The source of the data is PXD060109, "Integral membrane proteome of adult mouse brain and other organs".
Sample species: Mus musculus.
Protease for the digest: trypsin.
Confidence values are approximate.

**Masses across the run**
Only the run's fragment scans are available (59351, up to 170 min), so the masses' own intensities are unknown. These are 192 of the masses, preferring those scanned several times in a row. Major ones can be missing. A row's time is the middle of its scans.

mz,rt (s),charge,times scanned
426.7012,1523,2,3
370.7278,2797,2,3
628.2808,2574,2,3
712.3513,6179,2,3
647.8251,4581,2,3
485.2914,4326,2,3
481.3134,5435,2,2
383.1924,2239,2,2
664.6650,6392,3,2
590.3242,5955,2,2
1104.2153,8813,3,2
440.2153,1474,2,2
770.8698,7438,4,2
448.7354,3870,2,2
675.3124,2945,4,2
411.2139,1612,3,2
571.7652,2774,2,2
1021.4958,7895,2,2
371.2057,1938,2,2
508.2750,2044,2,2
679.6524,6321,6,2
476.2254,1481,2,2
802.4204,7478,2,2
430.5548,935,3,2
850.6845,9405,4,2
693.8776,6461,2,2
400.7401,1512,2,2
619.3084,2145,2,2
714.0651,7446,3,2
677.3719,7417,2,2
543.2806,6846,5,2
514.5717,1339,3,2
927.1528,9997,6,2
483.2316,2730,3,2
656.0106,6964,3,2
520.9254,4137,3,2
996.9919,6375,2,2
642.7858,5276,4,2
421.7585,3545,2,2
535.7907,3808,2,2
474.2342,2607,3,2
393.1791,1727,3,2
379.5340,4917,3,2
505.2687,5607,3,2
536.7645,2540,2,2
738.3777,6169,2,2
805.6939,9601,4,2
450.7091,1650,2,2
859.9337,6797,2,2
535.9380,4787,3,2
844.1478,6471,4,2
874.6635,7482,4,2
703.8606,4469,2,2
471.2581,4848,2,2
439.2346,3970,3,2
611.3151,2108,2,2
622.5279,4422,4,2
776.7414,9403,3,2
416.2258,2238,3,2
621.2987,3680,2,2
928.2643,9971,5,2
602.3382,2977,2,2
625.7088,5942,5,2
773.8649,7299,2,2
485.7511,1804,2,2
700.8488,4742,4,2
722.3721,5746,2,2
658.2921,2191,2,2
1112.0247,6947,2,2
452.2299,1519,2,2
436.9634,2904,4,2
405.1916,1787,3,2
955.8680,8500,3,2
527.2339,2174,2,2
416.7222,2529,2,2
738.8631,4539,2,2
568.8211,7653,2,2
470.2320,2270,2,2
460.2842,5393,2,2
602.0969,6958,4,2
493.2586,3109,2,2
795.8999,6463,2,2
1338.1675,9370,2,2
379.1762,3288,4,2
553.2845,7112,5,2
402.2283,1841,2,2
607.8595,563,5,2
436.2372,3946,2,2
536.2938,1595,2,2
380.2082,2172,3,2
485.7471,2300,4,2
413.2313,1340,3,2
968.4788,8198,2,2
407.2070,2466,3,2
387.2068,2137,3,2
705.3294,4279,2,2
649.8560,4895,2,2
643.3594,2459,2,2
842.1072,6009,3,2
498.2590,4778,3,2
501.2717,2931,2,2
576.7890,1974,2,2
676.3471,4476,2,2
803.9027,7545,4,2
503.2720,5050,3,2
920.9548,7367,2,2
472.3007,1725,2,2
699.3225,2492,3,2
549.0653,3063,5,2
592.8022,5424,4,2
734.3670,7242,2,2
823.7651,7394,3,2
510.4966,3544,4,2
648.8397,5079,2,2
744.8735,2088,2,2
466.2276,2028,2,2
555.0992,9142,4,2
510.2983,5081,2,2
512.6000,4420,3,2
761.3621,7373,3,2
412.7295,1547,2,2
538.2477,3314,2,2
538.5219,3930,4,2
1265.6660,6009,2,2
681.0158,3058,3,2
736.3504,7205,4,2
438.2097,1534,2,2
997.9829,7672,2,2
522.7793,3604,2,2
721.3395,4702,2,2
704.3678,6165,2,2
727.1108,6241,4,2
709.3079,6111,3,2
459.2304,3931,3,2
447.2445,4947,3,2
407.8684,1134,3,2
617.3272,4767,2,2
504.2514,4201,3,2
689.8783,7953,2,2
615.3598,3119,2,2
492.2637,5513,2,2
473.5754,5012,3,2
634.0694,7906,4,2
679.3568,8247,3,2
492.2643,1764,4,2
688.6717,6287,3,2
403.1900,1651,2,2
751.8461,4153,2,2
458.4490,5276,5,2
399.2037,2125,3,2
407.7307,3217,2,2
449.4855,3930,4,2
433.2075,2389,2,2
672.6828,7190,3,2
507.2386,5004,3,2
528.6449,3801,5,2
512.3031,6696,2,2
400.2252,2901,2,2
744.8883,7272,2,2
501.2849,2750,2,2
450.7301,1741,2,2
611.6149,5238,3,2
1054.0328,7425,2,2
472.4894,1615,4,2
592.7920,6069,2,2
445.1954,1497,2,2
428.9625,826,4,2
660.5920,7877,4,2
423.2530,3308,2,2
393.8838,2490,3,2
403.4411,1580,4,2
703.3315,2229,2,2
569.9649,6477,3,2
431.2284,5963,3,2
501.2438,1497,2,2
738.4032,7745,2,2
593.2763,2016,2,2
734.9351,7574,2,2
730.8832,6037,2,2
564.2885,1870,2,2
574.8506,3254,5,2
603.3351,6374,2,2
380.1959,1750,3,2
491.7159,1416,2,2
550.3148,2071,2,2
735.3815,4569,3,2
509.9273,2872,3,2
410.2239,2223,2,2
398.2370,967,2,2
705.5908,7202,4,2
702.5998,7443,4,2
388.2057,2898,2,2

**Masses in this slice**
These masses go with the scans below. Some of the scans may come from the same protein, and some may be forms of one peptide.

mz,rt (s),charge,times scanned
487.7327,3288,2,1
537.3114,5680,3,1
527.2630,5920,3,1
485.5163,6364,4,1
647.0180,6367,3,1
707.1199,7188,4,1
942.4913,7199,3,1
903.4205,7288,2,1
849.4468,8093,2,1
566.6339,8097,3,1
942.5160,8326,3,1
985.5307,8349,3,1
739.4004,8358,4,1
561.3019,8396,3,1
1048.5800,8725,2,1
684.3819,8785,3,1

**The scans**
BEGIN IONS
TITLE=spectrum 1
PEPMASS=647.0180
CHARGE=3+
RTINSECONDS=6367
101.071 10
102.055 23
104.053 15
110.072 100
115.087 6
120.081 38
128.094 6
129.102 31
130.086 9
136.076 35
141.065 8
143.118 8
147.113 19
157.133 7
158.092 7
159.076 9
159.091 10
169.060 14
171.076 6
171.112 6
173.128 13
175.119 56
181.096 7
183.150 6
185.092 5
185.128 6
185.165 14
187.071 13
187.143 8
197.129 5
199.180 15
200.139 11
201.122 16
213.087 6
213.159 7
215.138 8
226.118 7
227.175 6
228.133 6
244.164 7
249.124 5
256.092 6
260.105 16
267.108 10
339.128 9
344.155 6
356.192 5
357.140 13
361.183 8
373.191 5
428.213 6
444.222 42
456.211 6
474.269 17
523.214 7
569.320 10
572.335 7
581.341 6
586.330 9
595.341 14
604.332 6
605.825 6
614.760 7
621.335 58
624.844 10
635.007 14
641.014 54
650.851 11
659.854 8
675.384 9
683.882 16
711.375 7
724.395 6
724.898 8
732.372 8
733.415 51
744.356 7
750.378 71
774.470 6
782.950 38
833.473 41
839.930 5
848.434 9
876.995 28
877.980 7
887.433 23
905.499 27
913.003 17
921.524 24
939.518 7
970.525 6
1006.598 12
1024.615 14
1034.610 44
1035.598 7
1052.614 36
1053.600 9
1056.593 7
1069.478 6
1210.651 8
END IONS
Shortlist:
1. EGSTVVRPLLHEFLADR (confidence 0.99)
Source protein: Sucrase-isomaltase, intestinal (Mgam, A0A571BF69)
Peak identities: 102.06 (a1), 110.07 (imm. H), 120.08 (imm. F), 157.13 (int LA-CO), 158.09 (y1-NH3), 159.08 (a2), 169.06 (b2-H2O), 173.13 (int TV-CO), 175.12 (y1), 181.10 (y3^2), 185.13 (int LA), 187.07 (b2), 199.18 (int LL-CO), 201.12 (int TV), 227.18 (int LL), 256.09 (b3-H2O), 267.11 (int HE), 344.16 (y3-NH3), 356.19 (b7-H2O^2), 357.14 (b4-H2O), 361.18 (y3), 444.22 (y7^2), 456.21 (b5-H2O), 474.27 (y4), 586.33 (b11-H2O^2), 595.34 (b11^2), 605.83 (y10^2), 621.34 (y5), 641.01 (prec-H2O^3), 650.85 (b12-H2O^2), 659.85 (b12^2), 683.88 (y11^2), 711.38 (b7-H2O), 724.40 (b13-H2O^2), 724.90 (y12-NH3^2), 732.37 (y6-H2O), 733.42 (y12^2), 750.38 (y6), 782.95 (y13^2), 833.47 (y14^2), 877.00 (y15^2), 887.43 (y7), 905.50 (y16^2), 921.52 (b9-H2O), 939.52 (b9), 1024.62 (a10), 1034.61 (b10-H2O), 1035.60 (b10-NH3), 1052.61 (b10), 1210.65 (y10)

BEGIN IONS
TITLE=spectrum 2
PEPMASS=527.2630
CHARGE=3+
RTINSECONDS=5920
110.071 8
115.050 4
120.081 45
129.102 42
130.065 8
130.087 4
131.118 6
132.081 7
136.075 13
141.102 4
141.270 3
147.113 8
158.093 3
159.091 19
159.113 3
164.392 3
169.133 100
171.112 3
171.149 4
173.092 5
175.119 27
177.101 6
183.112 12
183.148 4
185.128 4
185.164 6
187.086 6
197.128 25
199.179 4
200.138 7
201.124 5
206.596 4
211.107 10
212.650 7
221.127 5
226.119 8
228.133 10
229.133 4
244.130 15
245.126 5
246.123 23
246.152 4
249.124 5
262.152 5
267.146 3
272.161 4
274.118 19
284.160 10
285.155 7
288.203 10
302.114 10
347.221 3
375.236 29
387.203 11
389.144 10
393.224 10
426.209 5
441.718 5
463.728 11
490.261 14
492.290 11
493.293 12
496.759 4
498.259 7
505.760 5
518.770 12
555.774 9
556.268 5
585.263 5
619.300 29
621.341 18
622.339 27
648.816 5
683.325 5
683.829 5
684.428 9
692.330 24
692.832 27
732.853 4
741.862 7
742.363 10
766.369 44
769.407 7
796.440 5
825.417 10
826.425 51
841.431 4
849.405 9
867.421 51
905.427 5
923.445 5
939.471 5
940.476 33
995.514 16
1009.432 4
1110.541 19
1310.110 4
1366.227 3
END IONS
Shortlist:
1. PVSWDKTFEDISR (confidence 0.99)
Source protein: Sucrase-isomaltase, intestinal (Mgam, A0A571BF69)
Peak identities: 120.08 (imm. F), 158.09 (y1-NH3), 159.09 (imm. W), 169.13 (a2), 175.12 (y1), 183.11 (int IS-H2O), 197.13 (b2), 201.12 (int IS), 221.13 (int TF-CO), 244.13 (int DK), 245.13 (y2-NH3), 246.12 (int SW-CO), 249.12 (int TF), 262.15 (y2), 274.12 (int SW), 284.16 (b3), 302.11 (int WD), 375.24 (y3), 389.14 (int SWD), 490.26 (y4), 498.26 (y8^2), 555.77 (y9^2), 585.26 (b5), 619.30 (y5), 648.82 (y10^2), 683.33 (y11-H2O^2), 683.83 (y11-H2O^2 13C), 692.33 (y11^2), 692.83 (y11^2 13C), 732.85 (y12-H2O^2), 741.86 (y12^2), 742.36 (y12^2 13C), 766.37 (y6), 849.41 (y7-H2O), 867.42 (y7), 995.51 (y8), 1110.54 (y9)

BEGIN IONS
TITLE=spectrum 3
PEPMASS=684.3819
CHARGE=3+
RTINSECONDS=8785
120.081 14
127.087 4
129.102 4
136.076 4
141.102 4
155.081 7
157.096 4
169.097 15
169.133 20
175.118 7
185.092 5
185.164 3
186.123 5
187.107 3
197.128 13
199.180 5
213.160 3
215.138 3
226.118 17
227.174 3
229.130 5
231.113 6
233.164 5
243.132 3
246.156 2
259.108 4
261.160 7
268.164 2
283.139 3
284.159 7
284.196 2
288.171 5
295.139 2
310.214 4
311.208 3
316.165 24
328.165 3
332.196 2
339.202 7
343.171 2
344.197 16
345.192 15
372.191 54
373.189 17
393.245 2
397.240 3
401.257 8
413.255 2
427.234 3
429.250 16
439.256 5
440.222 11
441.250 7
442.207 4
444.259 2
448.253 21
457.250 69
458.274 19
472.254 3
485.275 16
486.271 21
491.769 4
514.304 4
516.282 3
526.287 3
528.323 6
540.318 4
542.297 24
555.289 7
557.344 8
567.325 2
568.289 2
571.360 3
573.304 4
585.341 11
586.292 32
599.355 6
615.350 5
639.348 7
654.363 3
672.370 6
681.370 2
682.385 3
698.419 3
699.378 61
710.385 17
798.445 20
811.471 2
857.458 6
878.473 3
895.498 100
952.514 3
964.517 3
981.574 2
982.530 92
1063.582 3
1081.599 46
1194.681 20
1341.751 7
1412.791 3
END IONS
Shortlist:
1. (-17.03)-QFLLGPAFLVSPVLEPNAR (confidence 0.99)
Source protein: Sucrase-isomaltase, intestinal (Mgam, A0A571BF69)
Peak identities: 120.08 (imm. F), 127.09 (int GP-CO), 141.10 (int PA-CO), 155.08 (int GP), 157.10 (int SP-CO), 169.10 (int PA), 169.13 (int PV-CO), 175.12 (y1), 185.09 (int SP), 185.16 (int LV-CO), 187.11 (int VS), 197.13 (int PV), 199.18 (int LL-CO), 213.16 (int LV), 215.14 (int LE-CO), 226.12 (int GPA), 227.17 (int LL), 229.13 (y4^2), 231.11 (a2), 233.16 (int FL-CO), 243.13 (int LE), 246.16 (y2), 259.11 (b2), 261.16 (int FL), 268.16 (int LGP), 283.14 (int PNA), 284.16 (int VSP), 284.20 (int LLG), 310.21 (int PVL), 316.17 (int PAF), 332.20 (int AFL), 339.20 (int LGPA), 343.17 (y3-NH3), 344.20 (a3), 372.19 (b3), 373.19 (int GPAF), 429.25 (int PAFL), 439.26 (int PVLE), 440.22 (y4-NH3), 448.25 (y8^2), 457.25 (y4), 485.28 (b4), 491.77 (y9^2), 514.30 (a5), 542.30 (b5), 586.29 (y5), 615.35 (int PAFLVS), 639.35 (b6), 681.37 (y6-H2O), 699.38 (y6), 710.39 (b7), 798.45 (y7), 857.46 (b8), 878.47 (y8-NH3), 895.50 (y8), 964.52 (y9-H2O), 982.53 (y9), 1063.58 (y10-H2O), 1081.60 (y10), 1194.68 (y11), 1341.75 (y12), 1412.79 (y13)

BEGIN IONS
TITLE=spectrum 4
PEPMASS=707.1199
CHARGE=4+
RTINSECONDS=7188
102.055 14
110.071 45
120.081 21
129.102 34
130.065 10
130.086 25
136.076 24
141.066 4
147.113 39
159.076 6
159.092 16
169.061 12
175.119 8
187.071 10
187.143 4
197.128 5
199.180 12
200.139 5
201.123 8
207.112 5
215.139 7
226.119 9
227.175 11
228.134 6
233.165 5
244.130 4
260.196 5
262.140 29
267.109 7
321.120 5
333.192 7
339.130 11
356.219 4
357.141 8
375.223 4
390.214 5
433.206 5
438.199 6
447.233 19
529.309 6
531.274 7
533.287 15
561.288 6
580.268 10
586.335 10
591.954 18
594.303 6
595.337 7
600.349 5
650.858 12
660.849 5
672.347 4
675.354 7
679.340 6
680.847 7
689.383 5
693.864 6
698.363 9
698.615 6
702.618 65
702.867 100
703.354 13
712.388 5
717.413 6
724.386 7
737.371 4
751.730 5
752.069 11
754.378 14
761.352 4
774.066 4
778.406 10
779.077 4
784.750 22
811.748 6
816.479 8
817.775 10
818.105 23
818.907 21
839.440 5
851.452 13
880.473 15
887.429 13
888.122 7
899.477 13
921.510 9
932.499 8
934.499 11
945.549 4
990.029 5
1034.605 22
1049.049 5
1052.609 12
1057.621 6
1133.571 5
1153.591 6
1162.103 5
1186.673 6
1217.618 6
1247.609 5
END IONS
Compared with scan 1, the neutral mass is about 886.42 Da heavier. The peaks in common include scan 1's b2, b10 and b11^2. Shifted by that mass, divided by the ion's charge: that scan's y3 to 1247.61 (y10 here), y7^2 to 887.43 (y14^2 here), y10^2 to 1049.05 (y17^2 here).
Shortlist:
1. EGSTVVRPLLHEFLADRETWNIDK (confidence 0.99)
Source protein: Sucrase-isomaltase, intestinal (Mgam, A0A571BF69)
Peak identities: 102.06 (a1), 110.07 (imm. H), 120.08 (imm. F), 129.10 (y1-H2O), 130.09 (y1-NH3), 147.11 (y1), 159.08 (a2), 159.09 (imm. W), 169.06 (b2-H2O), 187.07 (b2), 199.18 (int LL-CO), 200.14 (int NI-CO), 201.12 (int TV), 227.18 (int LL), 228.13 (int NI), 244.13 (y2-H2O), 262.14 (y2), 267.11 (int HE), 357.14 (b4-H2O), 375.22 (y3), 531.27 (y8^2), 580.27 (y9-NH3^2), 586.34 (b11-H2O^2), 591.95 (y14^3), 595.34 (b11^2), 650.86 (b12-H2O^2), 675.35 (y5), 680.85 (y11^2), 702.62 (prec-H2O^4), 702.87 (prec-NH3^4), 724.39 (b13-H2O^2), 751.73 (y18^3), 752.07 (y18^3 13C), 754.38 (y12^2), 784.75 (y19^3), 817.78 (y20^3), 818.11 (y20^3 13C), 818.91 (y13^2), 851.45 (y21^3), 880.47 (y22^3), 887.43 (y14^2), 899.48 (y23^3), 921.51 (b9-H2O), 1034.61 (b10-H2O), 1049.05 (y17^2), 1052.61 (b10), 1217.62 (b21-NH3^2), 1247.61 (y10)

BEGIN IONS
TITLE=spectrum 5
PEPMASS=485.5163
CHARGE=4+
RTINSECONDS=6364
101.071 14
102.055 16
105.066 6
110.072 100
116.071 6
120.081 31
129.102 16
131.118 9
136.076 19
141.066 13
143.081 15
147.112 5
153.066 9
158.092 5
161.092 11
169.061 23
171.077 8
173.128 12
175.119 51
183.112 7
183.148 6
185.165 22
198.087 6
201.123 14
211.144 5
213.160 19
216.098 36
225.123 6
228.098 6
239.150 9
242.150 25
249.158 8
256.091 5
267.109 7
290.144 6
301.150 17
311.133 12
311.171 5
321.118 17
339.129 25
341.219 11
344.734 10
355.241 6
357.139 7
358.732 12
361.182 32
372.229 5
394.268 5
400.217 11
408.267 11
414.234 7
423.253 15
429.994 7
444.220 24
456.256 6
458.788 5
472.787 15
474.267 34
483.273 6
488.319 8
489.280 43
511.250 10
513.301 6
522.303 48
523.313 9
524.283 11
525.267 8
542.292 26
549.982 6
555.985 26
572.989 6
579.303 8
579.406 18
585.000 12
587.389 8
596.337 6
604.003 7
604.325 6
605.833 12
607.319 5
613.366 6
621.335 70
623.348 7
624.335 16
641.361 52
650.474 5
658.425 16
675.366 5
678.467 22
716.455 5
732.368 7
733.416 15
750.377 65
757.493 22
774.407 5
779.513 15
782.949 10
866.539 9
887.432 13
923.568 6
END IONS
Same neutral mass as scan 1, in a different charge state and at about the same time. Recurring here: that scan's y4, y5, y6, y7, y7^2, y10^2, y12^2 and y13^2.
Shortlist:
1. EGSTVVRPLLHEFLADR (confidence 0.99)
Source protein: Sucrase-isomaltase, intestinal (Mgam, A0A571BF69)
Peak identities: 102.06 (a1), 110.07 (imm. H), 120.08 (imm. F), 158.09 (y1-NH3), 169.06 (b2-H2O), 173.13 (int TV-CO), 175.12 (y1), 183.11 (int TV-H2O), 183.15 (int PL-CO), 201.12 (int TV), 211.14 (int PL), 256.09 (b3-H2O), 267.11 (int HE), 290.14 (y2), 311.17 (y5^2), 355.24 (int VVR), 357.14 (b4-H2O), 361.18 (y3), 444.22 (y7^2), 456.26 (y11^3), 474.27 (y4), 489.28 (y12^3), 522.30 (y13^3), 555.99 (y14^3), 585.00 (y15^3), 604.00 (y16^3), 605.83 (y10^2), 621.34 (y5), 675.37 (y11-NH3^2), 732.37 (y6-H2O), 733.42 (y12^2), 750.38 (y6), 782.95 (y13^2), 887.43 (y7)

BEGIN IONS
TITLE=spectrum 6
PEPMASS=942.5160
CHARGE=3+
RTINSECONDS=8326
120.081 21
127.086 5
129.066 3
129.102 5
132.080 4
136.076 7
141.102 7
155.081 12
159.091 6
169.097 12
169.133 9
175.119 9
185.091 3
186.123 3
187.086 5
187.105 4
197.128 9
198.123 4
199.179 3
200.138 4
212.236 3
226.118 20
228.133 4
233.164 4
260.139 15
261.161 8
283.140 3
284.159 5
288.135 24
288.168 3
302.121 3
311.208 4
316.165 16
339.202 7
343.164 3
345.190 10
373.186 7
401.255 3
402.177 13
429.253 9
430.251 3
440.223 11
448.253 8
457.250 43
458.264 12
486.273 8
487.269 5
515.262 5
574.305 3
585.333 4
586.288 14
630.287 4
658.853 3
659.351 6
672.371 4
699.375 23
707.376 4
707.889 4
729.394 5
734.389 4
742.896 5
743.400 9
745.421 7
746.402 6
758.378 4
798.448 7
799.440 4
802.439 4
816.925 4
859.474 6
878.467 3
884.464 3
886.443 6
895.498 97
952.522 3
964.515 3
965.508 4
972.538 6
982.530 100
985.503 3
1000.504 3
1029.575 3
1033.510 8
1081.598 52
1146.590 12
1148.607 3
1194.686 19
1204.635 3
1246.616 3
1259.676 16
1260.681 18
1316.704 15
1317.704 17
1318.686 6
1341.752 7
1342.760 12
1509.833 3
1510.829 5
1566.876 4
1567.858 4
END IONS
Relative to scan 3, this peptide measures about 774.40 Da heavier. Recurring here: that scan's y6, y7, y8, y8^2, y9, y10, y11 and y12. Moved by the same mass: scan 3's b2 to 1033.51 (b8 here), b3 to 1146.59 (b9 here), b4 to 1259.68 (b10 here), b5 to 1316.70 (b11 here).
Shortlist:
1. TWNIDKQFLLGPAFLVSPVLEPNAR (confidence 0.99)
Source protein: Sucrase-isomaltase, intestinal (Mgam, A0A571BF69)
Peak identities: 120.08 (imm. F), 127.09 (int GP-CO), 141.10 (int PA-CO), 155.08 (int GP), 159.09 (imm. W), 169.10 (int PA), 169.13 (int PV-CO), 175.12 (y1), 185.09 (int SP), 197.13 (int PV), 200.14 (int NI-CO), 226.12 (int GPA), 228.13 (int NI), 233.16 (int FL-CO), 260.14 (a2), 261.16 (int FL), 283.14 (int PNA), 284.16 (int VSP), 288.14 (b2), 316.17 (int PAF), 339.20 (int LGPA), 373.19 (int GPAF), 402.18 (b3), 440.22 (y4-NH3), 448.25 (y8^2), 457.25 (y4), 487.27 (a4), 515.26 (b4), 586.29 (y5), 630.29 (b5), 658.85 (b11^2), 659.35 (b11^2 13C), 699.38 (y6), 707.38 (b12^2), 734.39 (b13-NH3^2), 742.90 (b13^2), 743.40 (b13^2 13C), 758.38 (b6), 798.45 (y7), 878.47 (y8-NH3), 886.44 (b7), 895.50 (y8), 964.52 (y9-H2O), 965.51 (y9-NH3), 982.53 (y9), 1033.51 (b8), 1081.60 (y10), 1146.59 (b9), 1194.69 (y11), 1259.68 (b10), 1260.68 (b10 13C), 1316.70 (b11), 1317.70 (b24-NH3^2), 1341.75 (y12), 1509.83 (y14), 1510.83 (y14 13C), 1566.88 (y15)

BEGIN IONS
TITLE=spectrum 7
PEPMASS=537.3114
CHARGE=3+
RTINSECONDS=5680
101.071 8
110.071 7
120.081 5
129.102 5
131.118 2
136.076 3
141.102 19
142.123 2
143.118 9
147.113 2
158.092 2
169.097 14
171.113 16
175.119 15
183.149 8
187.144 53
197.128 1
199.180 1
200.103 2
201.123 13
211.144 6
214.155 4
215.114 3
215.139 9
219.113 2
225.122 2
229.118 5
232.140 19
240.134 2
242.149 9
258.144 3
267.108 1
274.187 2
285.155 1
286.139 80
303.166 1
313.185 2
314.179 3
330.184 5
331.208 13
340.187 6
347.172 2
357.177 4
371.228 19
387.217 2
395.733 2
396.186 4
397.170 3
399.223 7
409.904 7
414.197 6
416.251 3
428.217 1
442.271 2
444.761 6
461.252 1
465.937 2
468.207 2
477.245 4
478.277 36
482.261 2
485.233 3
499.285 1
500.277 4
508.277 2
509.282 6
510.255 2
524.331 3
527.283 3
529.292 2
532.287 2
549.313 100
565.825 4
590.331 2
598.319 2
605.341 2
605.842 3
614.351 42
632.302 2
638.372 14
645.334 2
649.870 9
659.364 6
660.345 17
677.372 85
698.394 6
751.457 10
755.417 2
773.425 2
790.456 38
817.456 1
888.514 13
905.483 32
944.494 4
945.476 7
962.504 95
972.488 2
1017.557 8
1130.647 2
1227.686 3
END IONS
Shortlist:
1. TLPAPLEHINLHVR (confidence 0.99)
Source protein: Sucrase-isomaltase, intestinal (Mgam, A0A571BF69)
Peak identities: 110.07 (imm. H), 158.09 (y1-NH3), 175.12 (y1), 187.14 (a2), 197.13 (b2-H2O), 215.14 (b2), 274.19 (y2), 340.19 (int PLE), 444.76 (y7^2), 477.25 (int PLEH), 500.28 (y8-H2O^2), 508.28 (int PAPLE), 509.28 (y8^2), 524.33 (y4), 565.83 (y9^2), 590.33 (int PLEHI), 605.34 (y10-H2O^2), 605.84 (y10-NH3^2), 614.35 (y10^2), 638.37 (y5), 645.33 (int PAPLEH), 649.87 (y11^2), 698.39 (y12^2), 751.46 (y6), 888.51 (y7), 1017.56 (y8), 1130.65 (y9), 1227.69 (y10)
Looks chimeric with: IGDLQAFVGR/2 at m/z 538.30, with 171.11 (b2), 232.14 (y2), 286.14 (b3), 331.21 (y3), 399.22 (b4), 478.28 (y4), 527.28 (b5), 549.31 (y5), 598.32 (b6), 677.37 (y6), 790.46 (y7), 905.48 (y8), 962.50 (y9)

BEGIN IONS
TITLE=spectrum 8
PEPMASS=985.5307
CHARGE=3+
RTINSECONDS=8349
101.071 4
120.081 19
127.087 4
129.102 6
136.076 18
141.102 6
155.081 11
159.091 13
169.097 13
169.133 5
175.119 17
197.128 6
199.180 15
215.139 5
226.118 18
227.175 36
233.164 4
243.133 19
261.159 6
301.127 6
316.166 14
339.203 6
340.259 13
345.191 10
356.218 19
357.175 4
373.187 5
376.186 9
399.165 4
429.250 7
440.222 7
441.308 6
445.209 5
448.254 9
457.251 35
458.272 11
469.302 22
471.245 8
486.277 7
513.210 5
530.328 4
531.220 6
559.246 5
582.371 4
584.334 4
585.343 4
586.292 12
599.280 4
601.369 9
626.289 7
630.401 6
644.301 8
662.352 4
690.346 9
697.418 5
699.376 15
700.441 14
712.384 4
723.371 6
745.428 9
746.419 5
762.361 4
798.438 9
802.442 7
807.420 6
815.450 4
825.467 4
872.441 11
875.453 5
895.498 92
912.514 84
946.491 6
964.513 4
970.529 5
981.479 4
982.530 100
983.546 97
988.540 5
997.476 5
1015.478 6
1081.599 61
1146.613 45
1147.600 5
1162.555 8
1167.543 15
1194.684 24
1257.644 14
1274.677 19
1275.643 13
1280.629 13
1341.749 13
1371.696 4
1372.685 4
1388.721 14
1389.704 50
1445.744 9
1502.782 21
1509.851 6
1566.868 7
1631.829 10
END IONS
Against scan 6, this peptide measures about 129.04 Da heavier. The peaks in common include that scan's y8, y8^2, y9, y10, y11, y12, y14 and y15. Shifted by that mass: that scan's b3 to 531.22 (b4 here), b4 to 644.30 (b5 here), b7 to 1015.48 (b8 here), b8 to 1162.56 (b9 here), b9 to 1275.64 (b10 here).
Shortlist:
1. ETWNIDKQFLLGPAFLVSPVLEPNAR (confidence 0.99)
Source protein: Sucrase-isomaltase, intestinal (Mgam, A0A571BF69)
Peak identities: 101.07 (imm. Q), 120.08 (imm. F), 127.09 (int GP-CO), 141.10 (int PA-CO), 155.08 (int GP), 159.09 (imm. W), 169.10 (int PA), 169.13 (int PV-CO), 175.12 (y1), 197.13 (int PV), 199.18 (int LL-CO), 215.14 (int LE-CO), 226.12 (int GPA), 227.18 (int LL), 233.16 (int FL-CO), 243.13 (int LE), 261.16 (int FL), 301.13 (int WN), 316.17 (int PAF), 339.20 (int LGPA), 373.19 (int GPAF), 399.17 (b3-H2O), 429.25 (int PAFL), 440.22 (y4-NH3), 448.25 (y8^2), 457.25 (y4), 513.21 (b4-H2O), 531.22 (b4), 586.29 (y5), 626.29 (b5-H2O), 644.30 (b5), 699.38 (y6), 723.37 (b12^2), 746.42 (y14-H2O^2), 798.44 (y7), 807.42 (b14^2), 872.44 (b15-NH3^2), 895.50 (y8), 964.51 (y9-H2O), 982.53 (y9), 997.48 (b8-H2O), 1015.48 (b8), 1081.60 (y10), 1162.56 (b9), 1194.68 (y11), 1275.64 (b10), 1341.75 (y12), 1371.70 (b11-NH3), 1388.72 (b11), 1445.74 (b12), 1509.85 (y14), 1566.87 (y15)

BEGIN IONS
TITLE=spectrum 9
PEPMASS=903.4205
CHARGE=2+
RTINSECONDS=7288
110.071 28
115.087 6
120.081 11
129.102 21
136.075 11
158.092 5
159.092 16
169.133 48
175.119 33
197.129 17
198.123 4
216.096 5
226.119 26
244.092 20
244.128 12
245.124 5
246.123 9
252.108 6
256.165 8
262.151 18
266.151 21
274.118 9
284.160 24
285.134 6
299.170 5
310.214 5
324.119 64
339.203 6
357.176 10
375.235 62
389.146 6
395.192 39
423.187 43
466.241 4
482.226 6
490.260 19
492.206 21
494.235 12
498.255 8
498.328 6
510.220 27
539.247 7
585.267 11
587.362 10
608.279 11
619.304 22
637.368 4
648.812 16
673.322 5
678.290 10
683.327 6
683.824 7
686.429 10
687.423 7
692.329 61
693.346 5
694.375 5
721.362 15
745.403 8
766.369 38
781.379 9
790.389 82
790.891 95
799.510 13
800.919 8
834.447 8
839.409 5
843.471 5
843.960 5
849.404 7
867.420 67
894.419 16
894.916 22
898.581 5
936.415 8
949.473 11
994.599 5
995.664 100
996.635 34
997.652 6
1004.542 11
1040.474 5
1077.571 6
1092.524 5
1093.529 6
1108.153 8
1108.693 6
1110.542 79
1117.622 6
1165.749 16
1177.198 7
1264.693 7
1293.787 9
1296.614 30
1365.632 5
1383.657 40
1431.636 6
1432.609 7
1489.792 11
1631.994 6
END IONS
Relative to scan 2, this peptide measures about 226.06 Da heavier. Shared peaks include scan 2's y4, y5, y6, y7, y8^2, y9, y10^2 and y11^2. Shifted by that mass: scan 2's b2 to 423.19 (b4 here), b3 to 510.22 (b5 here).
Shortlist:
1. (-17.03)-QDPVSWDKTFEDISR (confidence 0.99)
Source protein: Sucrase-isomaltase, intestinal (Mgam, A0A571BF69)
Peak identities: 120.08 (imm. F), 158.09 (y1-NH3), 159.09 (imm. W), 169.13 (int PV-CO), 175.12 (y1), 197.13 (int PV), 244.13 (int DK), 245.12 (y2-NH3), 246.12 (int SW-CO), 262.15 (y2), 266.15 (int PVS-H2O), 274.12 (int SW), 284.16 (int PVS), 324.12 (b3), 375.24 (y3), 389.15 (int SWD), 395.19 (a4), 423.19 (b4), 482.23 (a5), 490.26 (y4), 492.21 (b5-H2O), 498.26 (y8^2), 510.22 (b5), 585.27 (b10-H2O^2), 619.30 (y5), 648.81 (y10^2), 678.29 (b6-H2O), 683.33 (y11-H2O^2), 683.82 (y11-NH3^2), 692.33 (y11^2), 766.37 (y6), 781.38 (y13-H2O^2), 790.39 (y13^2), 790.89 (y13^2 13C), 849.40 (y7-H2O), 867.42 (y7), 894.42 (prec-H2O^2), 894.92 (prec-NH3^2), 1040.47 (b9), 1092.52 (y9-H2O), 1093.53 (y9-H2O 13C), 1110.54 (y9), 1296.61 (y10), 1365.63 (y11-H2O), 1383.66 (y11)
Looks chimeric with: NELHNLLDKPQLQGIPVLVLGNKR/3 at m/z 903.52, with 244.09 (b2), 357.18 (b3), 494.24 (b4), 587.36 (y5), 608.28 (b5), 686.43 (y6), 721.36 (b6), 799.51 (y7), 834.45 (b7), 898.58 (y8), 949.47 (b8), 1077.57 (b9), 1631.99 (y15)

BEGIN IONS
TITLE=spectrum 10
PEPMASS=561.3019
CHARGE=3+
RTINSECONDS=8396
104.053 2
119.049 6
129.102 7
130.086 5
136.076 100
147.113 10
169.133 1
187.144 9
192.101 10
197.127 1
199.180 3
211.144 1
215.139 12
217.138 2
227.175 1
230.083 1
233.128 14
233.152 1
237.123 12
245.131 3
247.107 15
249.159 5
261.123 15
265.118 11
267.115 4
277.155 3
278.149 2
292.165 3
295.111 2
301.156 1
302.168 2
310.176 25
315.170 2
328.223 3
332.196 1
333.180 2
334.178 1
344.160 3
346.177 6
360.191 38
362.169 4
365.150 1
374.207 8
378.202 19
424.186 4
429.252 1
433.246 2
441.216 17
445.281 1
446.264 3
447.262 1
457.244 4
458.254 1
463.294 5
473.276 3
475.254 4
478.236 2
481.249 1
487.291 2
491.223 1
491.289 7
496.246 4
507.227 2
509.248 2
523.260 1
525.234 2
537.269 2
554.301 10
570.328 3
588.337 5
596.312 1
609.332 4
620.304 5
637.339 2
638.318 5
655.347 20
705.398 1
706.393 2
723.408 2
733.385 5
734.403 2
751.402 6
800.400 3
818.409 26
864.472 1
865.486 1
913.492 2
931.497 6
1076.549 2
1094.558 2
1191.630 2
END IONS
Shortlist:
1. YTLLPYLYTLMYK (confidence 0.99)
Source protein: Sucrase-isomaltase, intestinal (Mgam, A0A571BF69)
Peak identities: 104.05 (imm. M), 129.10 (y1-H2O), 130.09 (y1-NH3), 136.08 (imm. Y), 147.11 (y1), 187.14 (int TL-CO), 197.13 (int TL-H2O), 199.18 (int LL-CO), 211.14 (int LP), 215.14 (int TL), 217.14 (int LM-CO), 227.18 (int LL), 233.13 (int PY-CO), 237.12 (a2), 245.13 (int LM), 247.11 (b2-H2O), 249.16 (int YL-CO), 261.12 (int PY), 265.12 (b2), 267.12 (int MY-CO), 277.16 (int YL), 292.17 (y2-H2O), 295.11 (int MY), 310.18 (y2), 328.22 (int TLL), 346.18 (int TLM), 360.19 (b3-H2O), 374.21 (int LPY), 378.20 (b3), 424.19 (y3-NH3), 441.22 (y3), 457.24 (y7-H2O^2), 463.29 (a4), 473.28 (b4-H2O), 487.29 (int LLPY), 491.29 (b4), 537.27 (y4-NH3), 554.30 (y4), 570.33 (b5-H2O), 588.34 (b5), 596.31 (y9^2), 637.34 (y5-H2O), 638.32 (y5-NH3), 655.35 (y5), 723.41 (a6), 733.39 (b6-H2O), 751.40 (b6), 800.40 (y6-H2O), 818.41 (y6), 913.49 (y7-H2O), 931.50 (y7), 1076.55 (y8-H2O), 1094.56 (y8)

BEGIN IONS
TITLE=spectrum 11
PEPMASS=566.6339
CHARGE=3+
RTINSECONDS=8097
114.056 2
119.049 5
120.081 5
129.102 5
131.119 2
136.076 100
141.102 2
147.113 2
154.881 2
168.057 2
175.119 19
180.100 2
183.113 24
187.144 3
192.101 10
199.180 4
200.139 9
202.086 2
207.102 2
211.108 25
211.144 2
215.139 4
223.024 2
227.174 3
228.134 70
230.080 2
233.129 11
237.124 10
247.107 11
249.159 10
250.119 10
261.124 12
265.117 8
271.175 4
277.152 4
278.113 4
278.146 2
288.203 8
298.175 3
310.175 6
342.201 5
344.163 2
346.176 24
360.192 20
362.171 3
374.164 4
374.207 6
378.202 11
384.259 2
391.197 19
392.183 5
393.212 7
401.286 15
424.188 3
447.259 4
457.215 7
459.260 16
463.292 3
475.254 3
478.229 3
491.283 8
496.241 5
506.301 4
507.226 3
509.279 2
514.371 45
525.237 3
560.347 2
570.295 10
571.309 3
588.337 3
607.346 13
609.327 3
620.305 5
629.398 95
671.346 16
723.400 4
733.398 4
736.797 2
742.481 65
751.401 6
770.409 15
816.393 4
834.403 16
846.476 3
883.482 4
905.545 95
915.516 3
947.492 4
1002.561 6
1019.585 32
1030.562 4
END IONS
Relative to scan 10, the neutral mass is about 16.00 Da heavier. Shared peaks include that scan's b2, b3, b4, b5, b6, y1 and y2. Shifted by that mass: that scan's y3 to 457.22, y4 to 570.30, y5 to 671.35, y6 to 834.40, y7 to 947.49.
Shortlist:
1. YTLLPYLYTLM(+15.99)YK (confidence 0.99)
Source protein: Sucrase-isomaltase, intestinal (Mgam, A0A571BF69)
Peak identities: 129.10 (y1-H2O), 136.08 (imm. Y), 147.11 (y1), 237.12 (a2), 247.11 (b2-H2O), 265.12 (b2), 310.18 (y2), 344.16 (int TLM(+15.99)-H2O), 360.19 (b3-H2O), 362.17 (int TLM(+15.99)), 374.21 (int LPY), 378.20 (b3), 393.21 (y3-CH4SO), 424.19 (int LM(+15.99)Y), 457.22 (y3), 463.29 (a4), 491.28 (b4), 525.24 (int YTLM(+15.99)), 560.35 (a5), 570.30 (y4), 588.34 (b5), 607.35 (y5-CH4SO), 671.35 (y5), 733.40 (b6-H2O), 751.40 (b6), 770.41 (y6-CH4SO), 816.39 (y6-H2O), 834.40 (y6), 846.48 (b7-H2O), 947.49 (y7)
Looks chimeric with: LNYLDILLR/2 at m/z 566.84, with 175.12 (y1), 228.13 (b2), 288.20 (y2), 391.20 (b3), 401.29 (y3), 514.37 (y4), 629.40 (y5), 742.48 (y6), 905.55 (y7), 1019.59 (y8)

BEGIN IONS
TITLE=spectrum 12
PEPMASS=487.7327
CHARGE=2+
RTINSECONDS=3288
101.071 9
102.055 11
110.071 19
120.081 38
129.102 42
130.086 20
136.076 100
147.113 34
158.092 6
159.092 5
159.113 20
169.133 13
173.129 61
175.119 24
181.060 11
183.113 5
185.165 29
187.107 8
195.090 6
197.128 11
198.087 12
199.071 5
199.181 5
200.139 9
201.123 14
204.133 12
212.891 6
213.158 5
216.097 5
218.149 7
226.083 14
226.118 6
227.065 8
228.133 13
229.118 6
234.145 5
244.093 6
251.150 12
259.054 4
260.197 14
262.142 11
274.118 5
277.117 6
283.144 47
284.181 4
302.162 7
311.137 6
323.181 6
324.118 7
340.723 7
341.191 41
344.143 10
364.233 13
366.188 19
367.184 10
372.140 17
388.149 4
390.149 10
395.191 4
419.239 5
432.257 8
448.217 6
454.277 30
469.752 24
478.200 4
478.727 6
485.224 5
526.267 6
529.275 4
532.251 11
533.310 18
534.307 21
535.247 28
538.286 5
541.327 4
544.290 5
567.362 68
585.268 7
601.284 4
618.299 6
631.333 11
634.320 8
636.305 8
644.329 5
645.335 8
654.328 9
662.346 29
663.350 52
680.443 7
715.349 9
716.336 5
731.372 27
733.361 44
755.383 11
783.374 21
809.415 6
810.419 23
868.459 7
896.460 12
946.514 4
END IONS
Shortlist:
1. QDPVSWDK (confidence 0.90)
Source protein: Sucrase-isomaltase, intestinal (Mgam, A0A571BF69)
Peak identities: 101.07 (a1), 129.10 (y1-H2O), 130.09 (y1-NH3), 147.11 (y1), 159.09 (imm. W), 216.10 (a2), 226.08 (b2-H2O), 227.07 (b2-NH3), 244.09 (b2), 262.14 (y2), 324.12 (b3-NH3), 366.19 (y6^2), 448.22 (y3), 478.73 (prec-H2O^2), 535.25 (y4), 634.32 (y5), 731.37 (y6)

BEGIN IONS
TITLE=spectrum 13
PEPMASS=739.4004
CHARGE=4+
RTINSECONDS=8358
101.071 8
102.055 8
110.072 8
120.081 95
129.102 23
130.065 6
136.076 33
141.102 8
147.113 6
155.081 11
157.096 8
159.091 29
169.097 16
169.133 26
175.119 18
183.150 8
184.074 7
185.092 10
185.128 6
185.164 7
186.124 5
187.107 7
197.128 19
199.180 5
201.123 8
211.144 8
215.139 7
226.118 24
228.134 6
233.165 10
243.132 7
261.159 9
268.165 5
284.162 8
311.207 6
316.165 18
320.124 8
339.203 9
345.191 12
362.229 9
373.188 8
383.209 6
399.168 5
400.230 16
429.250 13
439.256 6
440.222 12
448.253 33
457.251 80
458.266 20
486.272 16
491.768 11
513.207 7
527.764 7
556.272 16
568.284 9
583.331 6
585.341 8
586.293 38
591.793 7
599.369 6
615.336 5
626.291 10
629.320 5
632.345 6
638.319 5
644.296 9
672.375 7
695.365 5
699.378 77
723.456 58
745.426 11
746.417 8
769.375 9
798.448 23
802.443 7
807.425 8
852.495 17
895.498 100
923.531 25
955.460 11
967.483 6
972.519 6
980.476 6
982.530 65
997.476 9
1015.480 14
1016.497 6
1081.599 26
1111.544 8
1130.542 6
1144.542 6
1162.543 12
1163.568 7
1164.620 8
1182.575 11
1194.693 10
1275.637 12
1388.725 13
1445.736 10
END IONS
The same neutral mass as scan 8, at another charge and at about the same time. Recurring here: scan 8's y5, y6, y7, y8, y8^2, y9, y10 and y11.
Shortlist:
1. ETWNIDKQFLLGPAFLVSPVLEPNAR (confidence 0.99)
Source protein: Sucrase-isomaltase, intestinal (Mgam, A0A571BF69)
Peak identities: 101.07 (imm. Q), 102.06 (a1), 120.08 (imm. F), 141.10 (int PA-CO), 155.08 (int GP), 157.10 (int SP-CO), 159.09 (imm. W), 169.10 (int PA), 169.13 (int PV-CO), 175.12 (y1), 185.09 (int SP), 187.11 (int VS), 197.13 (int PV), 215.14 (int LE-CO), 226.12 (int GPA), 228.13 (int NI), 233.17 (int FL-CO), 243.13 (int LE), 261.16 (int FL), 268.17 (int LGP), 284.16 (int VSP), 316.17 (int PAF), 339.20 (int LGPA), 373.19 (int GPAF), 399.17 (b3-H2O), 429.25 (int PAFL), 439.26 (int PVLE), 440.22 (y4-NH3), 448.25 (y8^2), 457.25 (y4), 491.77 (y9^2), 513.21 (b4-H2O), 568.28 (y5-H2O), 586.29 (y5), 626.29 (b5-H2O), 629.32 (b10-H2O^2), 638.32 (b10^2), 644.30 (b5), 699.38 (y6), 746.42 (y14-H2O^2), 798.45 (y7), 807.43 (b14^2), 895.50 (y8), 982.53 (y9), 997.48 (b8-H2O), 1015.48 (b8), 1081.60 (y10), 1144.54 (b9-H2O), 1162.54 (b9), 1194.69 (y11), 1275.64 (b10), 1388.73 (b11), 1445.74 (b12)

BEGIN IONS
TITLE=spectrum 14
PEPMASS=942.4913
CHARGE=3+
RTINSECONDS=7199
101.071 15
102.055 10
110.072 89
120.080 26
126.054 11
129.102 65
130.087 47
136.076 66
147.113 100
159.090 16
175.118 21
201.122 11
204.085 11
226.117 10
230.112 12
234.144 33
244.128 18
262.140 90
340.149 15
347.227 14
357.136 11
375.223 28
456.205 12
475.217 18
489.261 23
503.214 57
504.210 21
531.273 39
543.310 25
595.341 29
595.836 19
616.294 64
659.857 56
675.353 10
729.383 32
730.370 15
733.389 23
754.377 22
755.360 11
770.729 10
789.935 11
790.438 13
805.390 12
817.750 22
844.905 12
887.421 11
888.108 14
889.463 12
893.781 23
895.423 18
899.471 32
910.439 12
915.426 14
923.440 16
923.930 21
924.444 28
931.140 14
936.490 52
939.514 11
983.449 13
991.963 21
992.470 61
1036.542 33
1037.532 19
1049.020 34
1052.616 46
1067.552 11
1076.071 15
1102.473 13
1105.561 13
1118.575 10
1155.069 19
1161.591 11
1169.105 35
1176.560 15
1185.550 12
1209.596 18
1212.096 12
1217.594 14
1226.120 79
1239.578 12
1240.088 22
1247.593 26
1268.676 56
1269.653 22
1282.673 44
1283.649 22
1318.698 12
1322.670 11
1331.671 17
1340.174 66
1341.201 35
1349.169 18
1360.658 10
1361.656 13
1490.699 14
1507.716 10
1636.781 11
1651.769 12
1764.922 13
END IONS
The same neutral mass as scan 4, in a different charge state and at about the same time. Recurring here: scan 4's y2, y3, y5, y8^2, y10, y12^2, y14^2 and y23^3.
Shortlist:
1. EGSTVVRPLLHEFLADRETWNIDK (confidence 0.99)
Source protein: Sucrase-isomaltase, intestinal (Mgam, A0A571BF69)
Peak identities: 102.06 (a1), 110.07 (imm. H), 120.08 (imm. F), 129.10 (y1-H2O), 130.09 (y1-NH3), 147.11 (y1), 159.09 (imm. W), 201.12 (int TV), 244.13 (y2-H2O), 262.14 (y2), 357.14 (b4-H2O), 375.22 (y3), 456.21 (b5-H2O), 489.26 (y4), 531.27 (y8^2), 595.34 (b11^2), 659.86 (b12^2), 675.35 (y5), 729.38 (b7), 733.39 (b13^2), 754.38 (y12^2), 789.94 (b14^2), 790.44 (b14^2 13C), 887.42 (y14^2), 899.47 (y23^3), 936.49 (prec-H2O^3), 939.51 (b9), 1052.62 (b10), 1067.55 (b19-NH3^2), 1076.07 (b19^2), 1118.58 (y18-NH3^2), 1169.11 (b20^2), 1176.56 (y9), 1217.59 (b21-NH3^2), 1226.12 (b21^2), 1247.59 (y10), 1282.67 (b22^2), 1318.70 (b12), 1331.67 (b23-NH3^2), 1340.17 (b23^2), 1490.70 (y12-NH3), 1636.78 (y13), 1764.92 (b16)

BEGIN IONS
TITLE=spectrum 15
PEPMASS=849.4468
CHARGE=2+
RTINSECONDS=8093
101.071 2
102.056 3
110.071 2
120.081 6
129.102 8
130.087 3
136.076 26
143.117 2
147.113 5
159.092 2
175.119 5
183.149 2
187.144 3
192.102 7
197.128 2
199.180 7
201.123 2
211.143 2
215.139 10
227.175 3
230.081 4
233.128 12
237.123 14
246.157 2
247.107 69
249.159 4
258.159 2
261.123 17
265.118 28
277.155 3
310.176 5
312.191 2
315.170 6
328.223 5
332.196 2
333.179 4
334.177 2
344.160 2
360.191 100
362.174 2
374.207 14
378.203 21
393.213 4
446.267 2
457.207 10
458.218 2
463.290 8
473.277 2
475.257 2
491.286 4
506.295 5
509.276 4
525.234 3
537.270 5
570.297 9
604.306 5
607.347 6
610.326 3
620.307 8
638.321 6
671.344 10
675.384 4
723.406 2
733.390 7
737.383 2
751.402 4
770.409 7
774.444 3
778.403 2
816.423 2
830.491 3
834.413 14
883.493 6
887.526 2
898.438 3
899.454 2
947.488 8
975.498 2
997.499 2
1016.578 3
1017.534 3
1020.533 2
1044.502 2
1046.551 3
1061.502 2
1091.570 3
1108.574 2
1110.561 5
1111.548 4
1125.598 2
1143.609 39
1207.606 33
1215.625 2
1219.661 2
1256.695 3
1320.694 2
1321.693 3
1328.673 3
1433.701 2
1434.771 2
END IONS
Same neutral mass as scan 11, in a different charge state and at about the same time. The peaks in common include that scan's b6, y1, y2, y3, y4, y5, y6 and y7.
Shortlist:
1. YTLLPYLYTLM(+15.99)YK (confidence 0.99)
Source protein: Sucrase-isomaltase, intestinal (Mgam, A0A571BF69)
Peak identities: 129.10 (y1-H2O), 130.09 (y1-NH3), 136.08 (imm. Y), 147.11 (y1), 183.15 (int LP-CO), 187.14 (int TL-CO), 197.13 (int TL-H2O), 199.18 (int LL-CO), 211.14 (int LP), 215.14 (int TL), 227.18 (int LL), 233.13 (int PY-CO), 237.12 (a2), 247.11 (b2-H2O), 249.16 (int YL-CO), 261.12 (int PY), 265.12 (b2), 277.16 (int YL), 310.18 (y2), 328.22 (int TLL), 360.19 (b3-H2O), 362.17 (int TLM(+15.99)), 374.21 (int LPY), 378.20 (b3), 393.21 (y3-CH4SO), 457.21 (y3), 463.29 (a4), 473.28 (b4-H2O), 491.29 (b4), 506.30 (y4-CH4SO), 525.23 (int YTLM(+15.99)), 537.27 (int PYLY), 570.30 (y4), 604.31 (y9^2), 607.35 (y5-CH4SO), 638.32 (int PYLYT), 671.34 (y5), 723.41 (a6), 733.39 (b6-H2O), 751.40 (b6), 770.41 (y6-CH4SO), 834.41 (y6), 883.49 (y7-CH4SO), 947.49 (y7), 1046.55 (y8-CH4SO), 1110.56 (y8), 1143.61 (y9-CH4SO), 1207.61 (y9), 1256.70 (y10-CH4SO), 1320.69 (y10), 1321.69 (y10 13C)

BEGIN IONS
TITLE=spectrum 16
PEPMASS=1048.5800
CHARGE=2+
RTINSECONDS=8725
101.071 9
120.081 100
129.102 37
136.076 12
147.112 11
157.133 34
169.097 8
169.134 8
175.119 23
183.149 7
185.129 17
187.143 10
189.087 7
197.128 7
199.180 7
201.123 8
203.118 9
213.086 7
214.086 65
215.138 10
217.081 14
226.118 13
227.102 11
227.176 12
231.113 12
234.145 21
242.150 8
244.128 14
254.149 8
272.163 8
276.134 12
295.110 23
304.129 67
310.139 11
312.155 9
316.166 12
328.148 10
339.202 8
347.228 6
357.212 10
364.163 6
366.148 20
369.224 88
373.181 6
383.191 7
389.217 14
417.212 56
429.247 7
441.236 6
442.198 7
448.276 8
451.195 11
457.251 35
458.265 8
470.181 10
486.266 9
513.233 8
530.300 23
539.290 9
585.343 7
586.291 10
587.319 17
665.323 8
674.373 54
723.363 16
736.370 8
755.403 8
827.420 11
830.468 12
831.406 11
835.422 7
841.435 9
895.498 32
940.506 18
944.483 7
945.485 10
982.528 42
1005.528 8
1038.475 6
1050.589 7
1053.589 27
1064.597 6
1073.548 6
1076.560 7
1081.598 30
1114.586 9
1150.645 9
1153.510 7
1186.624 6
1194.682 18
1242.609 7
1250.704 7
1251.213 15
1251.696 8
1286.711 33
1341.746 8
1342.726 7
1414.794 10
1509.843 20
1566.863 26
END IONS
Against scan 3, the neutral mass is about 45.02 Da heavier. Shared peaks include that scan's y1, y4, y5, y8, y9, y10, y11 and y12. Shifted by that mass: that scan's b2 to 304.13, b3 to 417.21, b4 to 530.30, b5 to 587.32, b7 to 755.40.
Shortlist:
1. (+27.99)-QFLLGPAFLVSPVLEPNAR (confidence 0.90)
Source protein: Sucrase-isomaltase, intestinal (Mgam, A0A571BF69)
Peak identities: 101.07 (imm. Q), 120.08 (imm. F), 175.12 (y1), 226.12 (int GPA), 276.13 (a2), 304.13 (b2), 316.17 (int PAF), 339.20 (int LGPA), 389.22 (a3), 417.21 (b3), 429.25 (int PAFL), 457.25 (y4), 530.30 (b4), 586.29 (y5), 587.32 (b5), 755.40 (b7), 895.50 (y8), 982.53 (y9), 1081.60 (y10), 1194.68 (y11), 1341.75 (y12), 1509.84 (y14), 1566.86 (y15)

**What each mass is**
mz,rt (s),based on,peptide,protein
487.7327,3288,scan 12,QDPVSWDK,Mgam
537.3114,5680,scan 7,TLPAPLEHINLHVR,Mgam
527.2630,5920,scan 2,PVSWDKTFEDISR,Mgam
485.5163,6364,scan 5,EGSTVVRPLLHEFLADR,Mgam
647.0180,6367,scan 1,EGSTVVRPLLHEFLADR,Mgam
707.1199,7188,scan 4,EGSTVVRPLLHEFLADRETWNIDK,Mgam
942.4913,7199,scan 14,EGSTVVRPLLHEFLADRETWNIDK,Mgam
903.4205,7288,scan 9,(-17.03)-QDPVSWDKTFEDISR,Mgam
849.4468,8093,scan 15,YTLLPYLYTLM(+15.99)YK,Mgam
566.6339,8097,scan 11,YTLLPYLYTLM(+15.99)YK,Mgam
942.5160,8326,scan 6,TWNIDKQFLLGPAFLVSPVLEPNAR,Mgam
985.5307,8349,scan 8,ETWNIDKQFLLGPAFLVSPVLEPNAR,Mgam
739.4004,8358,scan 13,ETWNIDKQFLLGPAFLVSPVLEPNAR,Mgam
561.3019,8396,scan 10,YTLLPYLYTLMYK,Mgam
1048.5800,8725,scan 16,(+27.99)-QFLLGPAFLVSPVLEPNAR,Mgam
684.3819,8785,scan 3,(-17.03)-QFLLGPAFLVSPVLEPNAR,Mgam

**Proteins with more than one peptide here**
- Scans 1, 2, 3, 4, 5, 6, 7, 8, 9, 10, 11, 12, 13, 14, 15 and 16: 10 peptides of Sucrase-isomaltase, intestinal (Mgam, A0A571BF69). These scans cover residues 1566-1580, 1587-1599, 1603-1645 and 1672-1685 of its 3616 residues.